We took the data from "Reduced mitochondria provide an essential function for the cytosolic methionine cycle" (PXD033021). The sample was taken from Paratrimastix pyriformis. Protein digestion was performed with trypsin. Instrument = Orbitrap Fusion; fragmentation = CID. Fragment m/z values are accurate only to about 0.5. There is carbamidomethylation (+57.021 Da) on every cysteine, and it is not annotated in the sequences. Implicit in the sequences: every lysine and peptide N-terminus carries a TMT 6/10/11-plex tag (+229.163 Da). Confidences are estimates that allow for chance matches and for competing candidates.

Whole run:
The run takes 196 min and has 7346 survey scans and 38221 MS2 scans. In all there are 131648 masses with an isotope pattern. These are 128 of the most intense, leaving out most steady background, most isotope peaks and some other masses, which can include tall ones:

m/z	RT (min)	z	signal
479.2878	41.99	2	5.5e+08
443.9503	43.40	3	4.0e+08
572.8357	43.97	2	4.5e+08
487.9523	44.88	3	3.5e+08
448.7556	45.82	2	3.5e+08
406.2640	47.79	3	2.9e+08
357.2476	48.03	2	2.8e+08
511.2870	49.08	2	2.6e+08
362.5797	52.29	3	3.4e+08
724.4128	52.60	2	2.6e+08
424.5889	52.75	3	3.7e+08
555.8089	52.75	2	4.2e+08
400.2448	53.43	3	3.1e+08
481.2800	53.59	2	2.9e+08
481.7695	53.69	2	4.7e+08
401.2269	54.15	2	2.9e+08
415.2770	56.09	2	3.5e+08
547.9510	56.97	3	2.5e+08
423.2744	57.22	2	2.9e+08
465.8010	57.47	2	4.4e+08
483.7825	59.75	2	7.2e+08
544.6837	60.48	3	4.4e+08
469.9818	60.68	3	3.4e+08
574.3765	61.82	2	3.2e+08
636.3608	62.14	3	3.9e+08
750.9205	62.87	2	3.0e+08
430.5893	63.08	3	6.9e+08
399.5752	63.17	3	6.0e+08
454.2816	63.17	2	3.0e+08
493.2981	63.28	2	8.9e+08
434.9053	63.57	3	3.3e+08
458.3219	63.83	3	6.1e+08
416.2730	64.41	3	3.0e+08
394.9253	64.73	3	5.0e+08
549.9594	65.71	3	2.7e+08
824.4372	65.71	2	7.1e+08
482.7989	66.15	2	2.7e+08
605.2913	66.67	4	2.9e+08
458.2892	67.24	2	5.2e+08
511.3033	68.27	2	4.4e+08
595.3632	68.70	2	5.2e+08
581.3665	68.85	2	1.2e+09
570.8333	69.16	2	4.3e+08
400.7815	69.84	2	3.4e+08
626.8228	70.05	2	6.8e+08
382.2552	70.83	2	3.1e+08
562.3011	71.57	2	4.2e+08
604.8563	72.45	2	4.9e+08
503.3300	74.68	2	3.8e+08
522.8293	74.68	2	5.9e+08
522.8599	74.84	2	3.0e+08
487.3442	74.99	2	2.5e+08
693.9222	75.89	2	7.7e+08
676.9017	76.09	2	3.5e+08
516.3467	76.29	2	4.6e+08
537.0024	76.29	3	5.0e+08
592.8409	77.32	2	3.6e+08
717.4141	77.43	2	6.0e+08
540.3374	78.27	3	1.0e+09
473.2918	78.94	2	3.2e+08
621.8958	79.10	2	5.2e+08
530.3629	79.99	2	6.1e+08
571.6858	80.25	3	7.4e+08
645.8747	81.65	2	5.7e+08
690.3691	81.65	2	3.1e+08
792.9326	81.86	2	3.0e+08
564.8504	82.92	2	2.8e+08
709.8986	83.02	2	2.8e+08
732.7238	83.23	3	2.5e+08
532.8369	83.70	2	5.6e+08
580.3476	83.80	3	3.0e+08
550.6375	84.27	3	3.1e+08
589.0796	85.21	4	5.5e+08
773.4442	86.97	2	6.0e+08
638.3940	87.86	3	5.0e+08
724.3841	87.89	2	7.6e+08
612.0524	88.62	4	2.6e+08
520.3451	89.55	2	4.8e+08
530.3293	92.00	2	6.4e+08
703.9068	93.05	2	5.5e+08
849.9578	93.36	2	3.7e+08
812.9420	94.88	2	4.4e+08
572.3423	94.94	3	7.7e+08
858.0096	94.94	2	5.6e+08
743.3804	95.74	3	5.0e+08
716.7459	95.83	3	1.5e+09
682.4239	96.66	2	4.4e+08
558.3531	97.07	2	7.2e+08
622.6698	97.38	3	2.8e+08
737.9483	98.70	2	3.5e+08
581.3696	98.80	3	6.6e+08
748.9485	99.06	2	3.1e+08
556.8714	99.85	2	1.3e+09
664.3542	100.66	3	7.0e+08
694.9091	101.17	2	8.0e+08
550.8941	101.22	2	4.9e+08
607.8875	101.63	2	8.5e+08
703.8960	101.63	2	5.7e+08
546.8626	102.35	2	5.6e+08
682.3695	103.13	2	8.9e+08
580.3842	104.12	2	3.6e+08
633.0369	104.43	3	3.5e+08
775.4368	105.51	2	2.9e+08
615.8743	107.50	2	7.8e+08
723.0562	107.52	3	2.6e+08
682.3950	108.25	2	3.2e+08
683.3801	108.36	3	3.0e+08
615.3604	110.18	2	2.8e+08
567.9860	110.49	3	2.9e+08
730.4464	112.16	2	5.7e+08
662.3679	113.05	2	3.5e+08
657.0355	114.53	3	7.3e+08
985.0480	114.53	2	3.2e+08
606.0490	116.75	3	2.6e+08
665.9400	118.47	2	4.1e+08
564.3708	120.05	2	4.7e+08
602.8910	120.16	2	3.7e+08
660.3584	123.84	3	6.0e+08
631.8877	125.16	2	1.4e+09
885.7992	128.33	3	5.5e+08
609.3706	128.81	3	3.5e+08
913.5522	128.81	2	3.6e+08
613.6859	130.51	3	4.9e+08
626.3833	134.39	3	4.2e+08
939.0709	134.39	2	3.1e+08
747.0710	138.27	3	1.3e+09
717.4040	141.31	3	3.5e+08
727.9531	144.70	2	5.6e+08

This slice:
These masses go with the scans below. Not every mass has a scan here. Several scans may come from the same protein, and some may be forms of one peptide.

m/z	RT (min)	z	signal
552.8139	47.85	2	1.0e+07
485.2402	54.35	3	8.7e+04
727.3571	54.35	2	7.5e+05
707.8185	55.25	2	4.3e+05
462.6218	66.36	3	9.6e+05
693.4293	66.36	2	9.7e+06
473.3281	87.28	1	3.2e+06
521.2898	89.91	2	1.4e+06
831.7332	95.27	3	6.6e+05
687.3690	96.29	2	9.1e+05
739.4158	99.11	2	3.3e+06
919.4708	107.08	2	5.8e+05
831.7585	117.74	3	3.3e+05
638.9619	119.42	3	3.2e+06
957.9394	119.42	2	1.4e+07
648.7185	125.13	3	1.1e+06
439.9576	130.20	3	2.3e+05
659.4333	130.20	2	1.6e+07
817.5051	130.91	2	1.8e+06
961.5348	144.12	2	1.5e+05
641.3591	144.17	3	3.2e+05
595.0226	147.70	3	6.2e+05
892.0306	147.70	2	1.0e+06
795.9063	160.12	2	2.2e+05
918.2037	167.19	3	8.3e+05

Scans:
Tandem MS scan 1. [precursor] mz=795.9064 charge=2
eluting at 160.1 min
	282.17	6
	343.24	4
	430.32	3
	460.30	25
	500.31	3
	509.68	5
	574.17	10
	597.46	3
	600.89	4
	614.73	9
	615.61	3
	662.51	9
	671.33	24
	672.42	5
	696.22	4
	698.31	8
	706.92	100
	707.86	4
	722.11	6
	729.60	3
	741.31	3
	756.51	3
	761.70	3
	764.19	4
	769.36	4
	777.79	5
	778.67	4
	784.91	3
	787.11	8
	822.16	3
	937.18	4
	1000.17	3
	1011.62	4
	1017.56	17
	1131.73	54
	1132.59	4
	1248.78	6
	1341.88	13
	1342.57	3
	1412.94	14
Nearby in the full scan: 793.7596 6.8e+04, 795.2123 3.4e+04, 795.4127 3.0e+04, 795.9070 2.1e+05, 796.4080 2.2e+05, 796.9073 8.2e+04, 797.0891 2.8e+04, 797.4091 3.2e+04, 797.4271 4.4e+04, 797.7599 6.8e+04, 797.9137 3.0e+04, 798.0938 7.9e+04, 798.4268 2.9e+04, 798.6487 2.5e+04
Hits:
* LPDVDTFNPLAC (confidence 99%)
From: Uncharacterized protein (PAPYR_2376, A0ABQ8UX25)
Annotation:
343.24,b1
460.30,y4
574.17,y5
769.36,b5
787.11,precursor-H2O²⁺
1017.56,b7
1131.73,b8
1132.59,b8 isotope
1248.78,y11
1341.88,b10
1412.94,b11

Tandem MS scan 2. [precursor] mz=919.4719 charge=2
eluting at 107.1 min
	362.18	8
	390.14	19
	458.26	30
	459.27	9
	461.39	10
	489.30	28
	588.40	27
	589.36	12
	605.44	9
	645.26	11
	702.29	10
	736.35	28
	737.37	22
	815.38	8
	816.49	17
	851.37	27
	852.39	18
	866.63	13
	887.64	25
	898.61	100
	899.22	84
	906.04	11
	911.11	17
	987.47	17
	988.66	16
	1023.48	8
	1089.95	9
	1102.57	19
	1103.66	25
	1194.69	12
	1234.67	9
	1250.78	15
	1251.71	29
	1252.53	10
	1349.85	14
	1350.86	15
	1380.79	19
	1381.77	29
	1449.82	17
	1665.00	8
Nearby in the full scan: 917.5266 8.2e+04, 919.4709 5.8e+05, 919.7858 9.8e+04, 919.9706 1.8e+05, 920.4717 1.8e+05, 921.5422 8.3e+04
Hits:
* CVVGGIGDDYDVAIR (confidence 99%)
From: Cullin-associated NEDD8-dissociated protein 1 (PAPYR_1660, A0ABQ8UUC3)
Annotation:
362.18,a1
390.14,b1
458.26,y4
459.27,y4 isotope
461.39,a2
489.30,b2
588.40,b3
589.36,b3 isotope
645.26,b4
702.29,b5
736.35,y6
815.38,b6
851.37,y7
852.39,y7 isotope
987.47,b8
1023.48,y9
1102.57,b9
1250.78,y12
1349.85,y13
1380.79,b11

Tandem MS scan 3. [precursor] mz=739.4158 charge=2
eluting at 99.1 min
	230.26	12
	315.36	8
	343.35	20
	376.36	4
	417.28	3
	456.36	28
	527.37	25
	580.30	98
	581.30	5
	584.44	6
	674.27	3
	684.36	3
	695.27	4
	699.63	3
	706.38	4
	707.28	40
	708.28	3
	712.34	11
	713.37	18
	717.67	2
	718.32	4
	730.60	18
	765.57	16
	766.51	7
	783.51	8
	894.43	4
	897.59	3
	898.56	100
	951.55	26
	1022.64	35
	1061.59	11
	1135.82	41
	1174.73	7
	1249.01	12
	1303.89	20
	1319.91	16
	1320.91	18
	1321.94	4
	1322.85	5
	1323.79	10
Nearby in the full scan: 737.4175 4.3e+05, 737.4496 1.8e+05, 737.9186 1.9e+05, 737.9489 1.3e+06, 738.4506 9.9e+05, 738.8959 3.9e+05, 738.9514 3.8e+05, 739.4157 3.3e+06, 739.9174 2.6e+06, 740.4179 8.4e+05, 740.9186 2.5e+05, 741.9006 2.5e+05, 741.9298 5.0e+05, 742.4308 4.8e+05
Hits:
* LLAGQADYLER (confidence 99%)
From: Uncharacterized protein (PAPYR_2376, A0ABQ8UX25)
Annotation:
315.36,a1
343.35,b1
417.28,y3
456.36,b2
527.37,b3
580.30,y4
581.30,y4 isotope
584.44,b4
684.36,a5
695.27,y5
712.34,b5
730.60,precursor-H2O²⁺
765.57,b6-H2O
783.51,b6
894.43,y7
898.56,b7
951.55,y8
1022.64,y9
1061.59,b8
1135.82,y10
1174.73,b9
1303.89,b10

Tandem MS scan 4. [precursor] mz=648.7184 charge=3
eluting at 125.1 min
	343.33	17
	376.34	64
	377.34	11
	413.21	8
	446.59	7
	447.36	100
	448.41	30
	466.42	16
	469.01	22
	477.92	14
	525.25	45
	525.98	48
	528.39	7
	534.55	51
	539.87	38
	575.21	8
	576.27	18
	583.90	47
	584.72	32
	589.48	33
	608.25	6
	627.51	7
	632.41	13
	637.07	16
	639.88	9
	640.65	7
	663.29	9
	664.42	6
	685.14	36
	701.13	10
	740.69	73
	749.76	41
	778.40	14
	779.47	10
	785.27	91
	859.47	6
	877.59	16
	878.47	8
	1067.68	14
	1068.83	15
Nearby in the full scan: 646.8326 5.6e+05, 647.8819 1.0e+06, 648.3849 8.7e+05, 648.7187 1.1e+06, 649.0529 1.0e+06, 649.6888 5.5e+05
Hits:
* IPQLTATIVDSEAK (confidence 99%)
From: Uncharacterized protein (PAPYR_2376, A0ABQ8UX25)
Annotation:
343.33,b1
376.34,y1
377.34,y1 isotope
447.36,y2
448.41,y2 isotope
469.01,b7-H2O²⁺
477.92,b7²⁺
534.55,b8²⁺
576.27,y3
583.90,b9²⁺
632.41,y10²⁺ or b10-H2O²⁺
663.29,y4
685.14,b11²⁺
740.69,b12-H2O²⁺
749.76,b12²⁺
778.40,y5
785.27,b13²⁺
859.47,y6-H2O
877.59,y6
878.47,y6 isotope
1067.68,b8

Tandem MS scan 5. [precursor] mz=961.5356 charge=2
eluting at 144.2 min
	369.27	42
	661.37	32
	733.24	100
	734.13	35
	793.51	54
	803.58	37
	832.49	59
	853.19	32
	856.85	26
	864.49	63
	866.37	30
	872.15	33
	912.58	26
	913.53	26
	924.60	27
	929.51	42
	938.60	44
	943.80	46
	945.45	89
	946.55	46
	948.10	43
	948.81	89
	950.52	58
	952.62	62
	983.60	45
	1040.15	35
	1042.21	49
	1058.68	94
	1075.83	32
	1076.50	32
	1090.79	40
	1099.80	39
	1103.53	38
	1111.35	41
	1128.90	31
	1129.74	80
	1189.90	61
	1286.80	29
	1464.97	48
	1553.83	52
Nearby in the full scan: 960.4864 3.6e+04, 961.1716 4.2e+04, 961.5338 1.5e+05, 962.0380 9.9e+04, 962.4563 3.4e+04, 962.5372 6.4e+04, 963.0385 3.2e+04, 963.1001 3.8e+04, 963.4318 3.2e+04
Hits:
* DLCDVLLAPVVEPPR (confidence 99%)
From: Uncharacterized protein (PAPYR_2376, A0ABQ8UX25)
Annotation:
369.27,y3
733.24,b4 or y13²⁺
793.51,y7
832.49,b5
864.49,y8
945.45,b6
946.55,b6 isotope
952.62,precursor-H2O²⁺
1058.68,b7
1090.79,y10
1129.74,b8
1189.90,y11
1286.80,y12-H2O
1464.97,y13
1553.83,b12

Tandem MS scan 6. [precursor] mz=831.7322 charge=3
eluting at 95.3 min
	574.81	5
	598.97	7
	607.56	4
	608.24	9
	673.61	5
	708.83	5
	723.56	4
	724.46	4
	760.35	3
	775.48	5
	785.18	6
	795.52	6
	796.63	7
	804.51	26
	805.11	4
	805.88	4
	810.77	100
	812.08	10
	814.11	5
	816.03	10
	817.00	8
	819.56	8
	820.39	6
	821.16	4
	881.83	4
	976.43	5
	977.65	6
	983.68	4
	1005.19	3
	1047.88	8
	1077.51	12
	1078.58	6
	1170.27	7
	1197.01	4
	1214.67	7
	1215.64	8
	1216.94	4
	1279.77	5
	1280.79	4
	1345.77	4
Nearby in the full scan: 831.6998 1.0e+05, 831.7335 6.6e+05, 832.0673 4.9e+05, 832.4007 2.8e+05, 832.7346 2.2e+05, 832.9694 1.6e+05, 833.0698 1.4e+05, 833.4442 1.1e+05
Hits:
* GQGM(ox)SILDTMHTDEETVVER (confidence 90%)
From: Uncharacterized protein (PAPYR_4804, A0ABQ8UJ80)
Annotation:
608.24,y10²⁺
673.61,y11²⁺
819.56,b6
976.43,y8
1077.51,y9
1078.58,y9 isotope
1214.67,y10
1279.77,b10
1280.79,b10 isotope
1345.77,y11

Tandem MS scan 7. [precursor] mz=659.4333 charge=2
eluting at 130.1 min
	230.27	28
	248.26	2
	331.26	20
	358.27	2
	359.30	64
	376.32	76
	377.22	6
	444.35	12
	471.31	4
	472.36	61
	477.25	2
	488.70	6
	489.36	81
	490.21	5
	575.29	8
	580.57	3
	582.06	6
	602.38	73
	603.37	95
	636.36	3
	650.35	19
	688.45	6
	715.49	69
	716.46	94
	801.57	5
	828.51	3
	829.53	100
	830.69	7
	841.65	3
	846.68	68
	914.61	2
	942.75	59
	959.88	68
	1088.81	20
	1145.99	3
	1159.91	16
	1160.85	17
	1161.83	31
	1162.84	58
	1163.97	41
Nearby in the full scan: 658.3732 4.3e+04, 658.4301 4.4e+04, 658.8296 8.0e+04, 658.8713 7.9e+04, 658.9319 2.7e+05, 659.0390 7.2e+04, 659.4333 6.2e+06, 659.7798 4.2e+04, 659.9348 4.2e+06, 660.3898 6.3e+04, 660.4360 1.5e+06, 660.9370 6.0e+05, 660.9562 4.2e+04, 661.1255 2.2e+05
Hits:
* ELMLLIK (confidence 99%)
From: Cullin-associated NEDD8-dissociated protein 1 (PAPYR_1660, A0ABQ8UUC3)
Annotation:
331.26,a1
359.30,b1
376.32,y1
377.22,y1 isotope
444.35,a2
471.31,y2-H2O
472.36,b2
489.36,y2
490.21,y2 isotope
575.29,a3
602.38,y3
603.37,b3
650.35,precursor-H2O²⁺
688.45,a4
715.49,y4
716.46,b4
801.57,a5
828.51,y5-H2O
829.53,b5
830.69,b5 isotope
846.68,y5
914.61,a6
942.75,b6
959.88,y6

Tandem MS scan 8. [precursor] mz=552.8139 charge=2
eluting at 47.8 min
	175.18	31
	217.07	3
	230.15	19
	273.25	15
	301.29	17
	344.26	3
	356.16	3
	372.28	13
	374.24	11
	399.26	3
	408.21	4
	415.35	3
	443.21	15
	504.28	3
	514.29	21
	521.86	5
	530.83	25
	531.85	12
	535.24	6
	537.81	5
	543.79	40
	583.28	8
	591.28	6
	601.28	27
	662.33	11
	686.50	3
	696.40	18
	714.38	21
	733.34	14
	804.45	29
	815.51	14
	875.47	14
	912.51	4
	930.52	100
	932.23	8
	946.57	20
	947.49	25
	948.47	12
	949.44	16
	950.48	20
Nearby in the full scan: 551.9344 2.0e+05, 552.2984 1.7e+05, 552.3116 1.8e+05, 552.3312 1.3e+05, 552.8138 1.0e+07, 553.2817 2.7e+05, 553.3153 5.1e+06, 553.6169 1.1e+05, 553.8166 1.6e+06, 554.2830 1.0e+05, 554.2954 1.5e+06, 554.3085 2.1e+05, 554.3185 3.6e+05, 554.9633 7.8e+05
Hits:
* AAAASITDR (confidence 99%)
From: Cathepsin B (PAPYR_4682, A0ABQ8UM78)
Annotation:
175.18,y1
273.25,a1
301.29,b1
344.26,a2
372.28,b2
374.24,y3-NH3
415.35,a3
443.21,b3
504.28,y4
514.29,b4
543.79,precursor-H2O²⁺
583.28,b5-H2O
591.28,y5
601.28,b5
662.33,y6
686.50,a6
696.40,b6-H2O
714.38,b6
733.34,y7
804.45,y8
815.51,b7
912.51,b8-H2O
930.52,b8

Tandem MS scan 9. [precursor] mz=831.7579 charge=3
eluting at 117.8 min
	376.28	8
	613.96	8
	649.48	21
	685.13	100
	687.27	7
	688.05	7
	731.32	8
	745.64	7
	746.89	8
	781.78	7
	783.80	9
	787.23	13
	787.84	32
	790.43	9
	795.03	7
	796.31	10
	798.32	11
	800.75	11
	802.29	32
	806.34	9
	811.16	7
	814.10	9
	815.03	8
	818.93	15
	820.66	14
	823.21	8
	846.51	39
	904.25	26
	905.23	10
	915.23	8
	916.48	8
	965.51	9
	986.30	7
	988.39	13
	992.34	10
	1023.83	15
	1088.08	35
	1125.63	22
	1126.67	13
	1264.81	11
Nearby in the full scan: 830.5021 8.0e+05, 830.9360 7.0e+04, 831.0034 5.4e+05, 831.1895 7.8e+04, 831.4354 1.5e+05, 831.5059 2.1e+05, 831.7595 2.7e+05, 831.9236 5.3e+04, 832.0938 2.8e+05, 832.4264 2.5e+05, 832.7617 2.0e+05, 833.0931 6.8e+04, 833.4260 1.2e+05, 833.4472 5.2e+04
Hits:
* ASRPGGPSSEAAAPLLDPAAQWD (confidence 90%)
From: Polymorphic outer membrane protein (PAPYR_6115, A0ABQ8UFY3)
Annotation:
613.96,b11²⁺
649.48,b12²⁺
685.13,b13²⁺
687.27,y6
802.29,y7
846.51,b16²⁺
904.25,b17²⁺
915.23,y8
988.39,b19²⁺
1023.83,b20²⁺
1125.63,y10
1126.67,y10 isotope

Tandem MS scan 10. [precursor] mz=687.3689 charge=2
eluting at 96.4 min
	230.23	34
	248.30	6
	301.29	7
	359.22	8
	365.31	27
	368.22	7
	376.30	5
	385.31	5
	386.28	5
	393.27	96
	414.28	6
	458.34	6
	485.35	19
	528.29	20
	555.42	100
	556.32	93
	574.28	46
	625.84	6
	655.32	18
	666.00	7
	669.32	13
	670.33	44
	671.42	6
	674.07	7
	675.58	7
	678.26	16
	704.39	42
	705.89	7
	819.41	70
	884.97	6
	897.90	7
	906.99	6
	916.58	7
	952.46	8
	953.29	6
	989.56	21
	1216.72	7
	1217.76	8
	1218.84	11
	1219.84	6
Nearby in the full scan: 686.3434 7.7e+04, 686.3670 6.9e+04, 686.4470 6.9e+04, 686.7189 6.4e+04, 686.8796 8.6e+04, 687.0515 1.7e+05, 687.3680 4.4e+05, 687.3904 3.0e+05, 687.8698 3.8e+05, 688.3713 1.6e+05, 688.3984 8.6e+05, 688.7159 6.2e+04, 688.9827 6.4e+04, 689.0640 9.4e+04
Hits:
* EVMDDGLPLR (confidence 99%)
From: Cullin-associated NEDD8-dissociated protein 1 (PAPYR_1660, A0ABQ8UUC3)
Annotation:
359.22,b1
368.22,y3-NH3
385.31,y3
393.27,y7²⁺
458.34,b2
555.42,y5
670.33,y6
671.42,y6 isotope
678.26,precursor-H2O²⁺
704.39,b4
819.41,b5
916.58,y8
989.56,b7

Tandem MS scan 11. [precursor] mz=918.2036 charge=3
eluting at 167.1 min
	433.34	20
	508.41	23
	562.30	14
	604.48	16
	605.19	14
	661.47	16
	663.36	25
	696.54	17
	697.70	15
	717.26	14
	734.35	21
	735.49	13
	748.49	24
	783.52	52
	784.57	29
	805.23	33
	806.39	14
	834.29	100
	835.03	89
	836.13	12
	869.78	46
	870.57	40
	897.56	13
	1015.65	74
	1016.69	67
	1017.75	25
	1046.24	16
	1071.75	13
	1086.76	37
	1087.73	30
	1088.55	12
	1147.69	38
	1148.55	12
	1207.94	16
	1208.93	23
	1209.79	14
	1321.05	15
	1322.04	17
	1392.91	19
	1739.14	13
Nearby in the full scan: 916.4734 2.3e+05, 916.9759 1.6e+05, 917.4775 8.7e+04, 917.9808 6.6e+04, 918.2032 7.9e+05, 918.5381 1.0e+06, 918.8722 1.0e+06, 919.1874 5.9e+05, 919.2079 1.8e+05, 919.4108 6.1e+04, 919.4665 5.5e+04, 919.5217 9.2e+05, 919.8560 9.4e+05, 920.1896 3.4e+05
Hits:
* LVELVPDLVLAQM(ox)APIAATEGK (confidence 90%)
From: Cullin-associated NEDD8-dissociated protein 1 (PAPYR_1660, A0ABQ8UUC3)
Annotation:
433.34,y2
508.41,y8²⁺
562.30,y3
604.48,b9²⁺
663.36,y4
696.54,b11²⁺
717.26,y12²⁺ or y5-NH3
734.35,y5
735.49,y5 isotope
783.52,b5
784.57,b5 isotope
834.29,b13²⁺
869.78,b14²⁺
1015.65,y8
1086.76,y9
1087.73,y9 isotope

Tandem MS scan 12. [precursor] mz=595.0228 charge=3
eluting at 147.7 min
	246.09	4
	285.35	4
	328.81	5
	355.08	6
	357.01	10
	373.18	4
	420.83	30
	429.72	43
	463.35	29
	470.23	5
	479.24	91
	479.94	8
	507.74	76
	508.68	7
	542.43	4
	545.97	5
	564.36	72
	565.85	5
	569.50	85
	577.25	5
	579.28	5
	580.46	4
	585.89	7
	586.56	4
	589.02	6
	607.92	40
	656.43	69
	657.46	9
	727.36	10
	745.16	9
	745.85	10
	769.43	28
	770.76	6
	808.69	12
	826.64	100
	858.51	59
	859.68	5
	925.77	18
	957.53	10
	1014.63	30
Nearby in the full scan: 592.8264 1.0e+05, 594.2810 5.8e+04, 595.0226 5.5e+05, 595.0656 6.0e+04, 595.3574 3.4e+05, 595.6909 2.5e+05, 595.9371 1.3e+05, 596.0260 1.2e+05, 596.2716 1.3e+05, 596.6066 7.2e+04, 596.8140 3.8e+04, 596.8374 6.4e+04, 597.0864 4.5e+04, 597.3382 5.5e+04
Hits:
* GLDETLVGLSPLLAR (confidence 99%)
From: Uncharacterized protein (PAPYR_2376, A0ABQ8UX25)
Annotation:
246.09,y2
285.35,y5²⁺
328.81,y6²⁺
463.35,y9²⁺
479.24,b7²⁺
507.74,b8²⁺
564.36,b9²⁺
569.50,y5
607.92,b10²⁺
656.43,y6
657.46,y6 isotope
727.36,b5-H2O
745.16,b5
769.43,y7 or b13²⁺
826.64,y8
858.51,b6
859.68,b6 isotope
925.77,y9
957.53,b7
1014.63,b8

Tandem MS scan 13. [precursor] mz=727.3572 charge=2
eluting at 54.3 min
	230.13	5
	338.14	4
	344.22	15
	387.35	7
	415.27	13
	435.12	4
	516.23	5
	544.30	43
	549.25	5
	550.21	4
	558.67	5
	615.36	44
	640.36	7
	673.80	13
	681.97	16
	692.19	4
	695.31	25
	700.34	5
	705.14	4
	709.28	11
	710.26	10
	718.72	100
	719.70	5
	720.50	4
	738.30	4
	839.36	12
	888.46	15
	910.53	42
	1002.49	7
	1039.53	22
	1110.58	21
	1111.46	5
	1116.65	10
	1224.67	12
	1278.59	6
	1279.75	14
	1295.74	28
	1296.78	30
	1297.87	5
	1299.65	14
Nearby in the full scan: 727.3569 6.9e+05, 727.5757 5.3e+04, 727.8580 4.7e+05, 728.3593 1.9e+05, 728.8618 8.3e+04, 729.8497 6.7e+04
Hits:
* NAEALCNNYR (confidence 99%)
From: Uncharacterized protein (PAPYR_4804, A0ABQ8UJ80)
Annotation:
338.14,y2
344.22,b1
387.35,a2
415.27,b2
435.12,y3-NH3
516.23,a3
544.30,b3
549.25,y4-NH3
615.36,b4
709.28,y5-NH3
718.72,precursor-H2O²⁺
839.36,y6
888.46,b6
910.53,y7
1002.49,b7
1039.53,y8
1110.58,y9
1111.46,y9 isotope
1116.65,b8
1279.75,b9

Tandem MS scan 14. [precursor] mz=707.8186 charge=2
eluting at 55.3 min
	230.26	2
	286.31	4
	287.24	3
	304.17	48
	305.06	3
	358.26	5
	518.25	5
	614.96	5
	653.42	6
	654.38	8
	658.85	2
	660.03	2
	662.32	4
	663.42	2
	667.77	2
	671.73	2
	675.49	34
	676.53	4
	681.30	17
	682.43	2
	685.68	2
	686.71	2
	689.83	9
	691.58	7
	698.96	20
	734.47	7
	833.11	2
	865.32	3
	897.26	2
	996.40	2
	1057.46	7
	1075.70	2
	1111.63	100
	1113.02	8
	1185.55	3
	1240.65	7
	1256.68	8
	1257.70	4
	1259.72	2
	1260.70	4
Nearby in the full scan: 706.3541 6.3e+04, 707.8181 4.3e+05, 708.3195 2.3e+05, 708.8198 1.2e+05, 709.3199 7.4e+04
Hits:
* QCYPSMDER (confidence 99%)
From: Uncharacterized protein (PAPYR_2376, A0ABQ8UX25)
Annotation:
286.31,y2-H2O
304.17,y2
358.26,b1
518.25,b2
653.42,a3
681.30,b3
682.43,b3 isotope
698.96,precursor-H2O²⁺
734.47,y6
865.32,b5
996.40,b6
1057.46,y8
1111.63,b7
1240.65,b8

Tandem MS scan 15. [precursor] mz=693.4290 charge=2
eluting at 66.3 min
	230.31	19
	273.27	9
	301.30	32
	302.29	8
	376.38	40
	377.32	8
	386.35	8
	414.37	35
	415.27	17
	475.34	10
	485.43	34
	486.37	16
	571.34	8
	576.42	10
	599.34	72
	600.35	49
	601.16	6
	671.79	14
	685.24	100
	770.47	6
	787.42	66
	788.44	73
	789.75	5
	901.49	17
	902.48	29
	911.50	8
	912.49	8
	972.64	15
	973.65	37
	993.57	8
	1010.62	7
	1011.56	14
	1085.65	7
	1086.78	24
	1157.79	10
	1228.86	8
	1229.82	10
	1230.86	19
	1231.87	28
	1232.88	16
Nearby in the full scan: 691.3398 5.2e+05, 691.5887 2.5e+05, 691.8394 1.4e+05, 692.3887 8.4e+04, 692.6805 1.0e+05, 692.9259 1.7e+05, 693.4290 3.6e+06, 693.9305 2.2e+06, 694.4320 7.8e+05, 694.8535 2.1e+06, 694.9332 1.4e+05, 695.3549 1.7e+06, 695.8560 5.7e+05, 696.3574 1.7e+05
Hits:
* AIANPNTVK (confidence 99%)
From: Cullin-associated NEDD8-dissociated protein 1 (PAPYR_1660, A0ABQ8UUC3)
Annotation:
273.27,a1
301.30,b1
376.38,y1
377.32,y1 isotope
386.35,a2
414.37,b2
475.34,y2
485.43,b3
571.34,a4
576.42,y3
599.34,b4
770.47,y5-NH3
787.42,y5
901.49,y6
911.50,b7
972.64,y7
993.57,b8-NH3
1010.62,b8
1085.65,y8

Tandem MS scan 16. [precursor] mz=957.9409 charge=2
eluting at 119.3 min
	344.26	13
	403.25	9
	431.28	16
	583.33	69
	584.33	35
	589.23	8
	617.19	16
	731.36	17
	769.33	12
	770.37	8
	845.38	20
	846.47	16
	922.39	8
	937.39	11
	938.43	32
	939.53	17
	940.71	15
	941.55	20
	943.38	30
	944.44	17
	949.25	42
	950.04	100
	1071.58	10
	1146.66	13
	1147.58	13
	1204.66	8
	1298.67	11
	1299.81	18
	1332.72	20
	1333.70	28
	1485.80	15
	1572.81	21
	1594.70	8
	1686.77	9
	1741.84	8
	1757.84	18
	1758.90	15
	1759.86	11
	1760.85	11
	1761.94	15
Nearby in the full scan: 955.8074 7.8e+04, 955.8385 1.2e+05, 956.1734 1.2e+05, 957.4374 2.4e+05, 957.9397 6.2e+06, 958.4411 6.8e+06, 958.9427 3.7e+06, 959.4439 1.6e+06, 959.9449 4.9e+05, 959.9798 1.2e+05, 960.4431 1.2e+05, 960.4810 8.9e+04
Hits:
* NSWNNDWGEGGFFR (confidence 99%)
From: Cathepsin B (PAPYR_4682, A0ABQ8UM78)
Annotation:
344.26,b1
403.25,a2
431.28,b2
583.33,y5
584.33,y5 isotope
589.23,a3
617.19,b3
731.36,b4
769.33,y7
845.38,b5
937.39,y8-H2O
938.43,y8-NH3
939.53,y8-NH3 isotope
943.38,b6-NH3
944.44,b6-NH3 isotope
949.25,precursor-H2O²⁺
1146.66,b7
1298.67,y11
1332.72,b9

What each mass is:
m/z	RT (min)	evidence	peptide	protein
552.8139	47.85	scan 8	AAAASITDR	Cathepsin B (A0ABQ8UM78)
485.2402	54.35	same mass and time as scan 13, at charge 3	NAEALCNNYR	Uncharacterized protein (A0ABQ8UJ80)
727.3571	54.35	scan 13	NAEALCNNYR	Uncharacterized protein (A0ABQ8UJ80)
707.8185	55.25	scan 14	QCYPSMDER	Uncharacterized protein (A0ABQ8UX25)
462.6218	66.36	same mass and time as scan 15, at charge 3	AIANPNTVK	Cullin-associated NEDD8-dissociated protein 1 (A0ABQ8UUC3)
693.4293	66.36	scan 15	AIANPNTVK	Cullin-associated NEDD8-dissociated protein 1 (A0ABQ8UUC3)
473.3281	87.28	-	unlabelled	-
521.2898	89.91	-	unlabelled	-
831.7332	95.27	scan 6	GQGM(ox)SILDTMHTDEETVVER	Uncharacterized protein (A0ABQ8UJ80)
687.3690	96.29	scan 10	EVMDDGLPLR	Cullin-associated NEDD8-dissociated protein 1 (A0ABQ8UUC3)
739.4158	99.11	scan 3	LLAGQADYLER	Uncharacterized protein (A0ABQ8UX25)
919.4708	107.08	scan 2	CVVGGIGDDYDVAIR	Cullin-associated NEDD8-dissociated protein 1 (A0ABQ8UUC3)
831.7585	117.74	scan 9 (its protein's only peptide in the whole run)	ASRPGGPSSEAAAPLLDPAAQWD	Polymorphic outer membrane protein (A0ABQ8UFY3) (rests on one peptide)
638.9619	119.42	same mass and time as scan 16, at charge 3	NSWNNDWGEGGFFR	Cathepsin B (A0ABQ8UM78)
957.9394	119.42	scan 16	NSWNNDWGEGGFFR	Cathepsin B (A0ABQ8UM78)
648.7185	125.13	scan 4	IPQLTATIVDSEAK	Uncharacterized protein (A0ABQ8UX25)
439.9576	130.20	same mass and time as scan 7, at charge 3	ELMLLIK	Cullin-associated NEDD8-dissociated protein 1 (A0ABQ8UUC3)
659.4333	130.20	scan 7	ELMLLIK	Cullin-associated NEDD8-dissociated protein 1 (A0ABQ8UUC3)
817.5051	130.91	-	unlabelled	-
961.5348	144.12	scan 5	DLCDVLLAPVVEPPR	Uncharacterized protein (A0ABQ8UX25)
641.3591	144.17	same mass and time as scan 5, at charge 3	DLCDVLLAPVVEPPR	Uncharacterized protein (A0ABQ8UX25)
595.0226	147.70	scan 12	GLDETLVGLSPLLAR	Uncharacterized protein (A0ABQ8UX25)
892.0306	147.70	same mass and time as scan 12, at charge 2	GLDETLVGLSPLLAR	Uncharacterized protein (A0ABQ8UX25)
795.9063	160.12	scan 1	LPDVDTFNPLAC	Uncharacterized protein (A0ABQ8UX25)
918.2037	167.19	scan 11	LVELVPDLVLAQM(ox)APIAATEGK	Cullin-associated NEDD8-dissociated protein 1 (A0ABQ8UUC3)

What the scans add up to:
- Scans 1, 3, 4, 5, 12 and 14: 6 peptides of Uncharacterized protein (PAPYR_2376, A0ABQ8UX25). These scans cover residues 729-740, 1346-1354, 1405-1433, 2159-2169 and 2229-2243 of its 2554 residues.
- Scans 2, 7, 10, 11 and 15: 5 peptides of Cullin-associated NEDD8-dissociated protein 1 (PAPYR_1660, A0ABQ8UUC3). These scans cover residues 1096-1102, 1144-1153, 1179-1193, 1201-1222 and 1230-1238 of its 1309 residues.
- Scans 6 and 13: 2 peptides of Uncharacterized protein (PAPYR_4804, A0ABQ8UJ80). These scans cover residues 48-57 and 66-85 of its 271 residues.
- Scans 8 and 16: 2 peptides of Cathepsin B (PAPYR_4682, A0ABQ8UM78). These scans cover residues 113-121 and 305-318 of its 338 residues.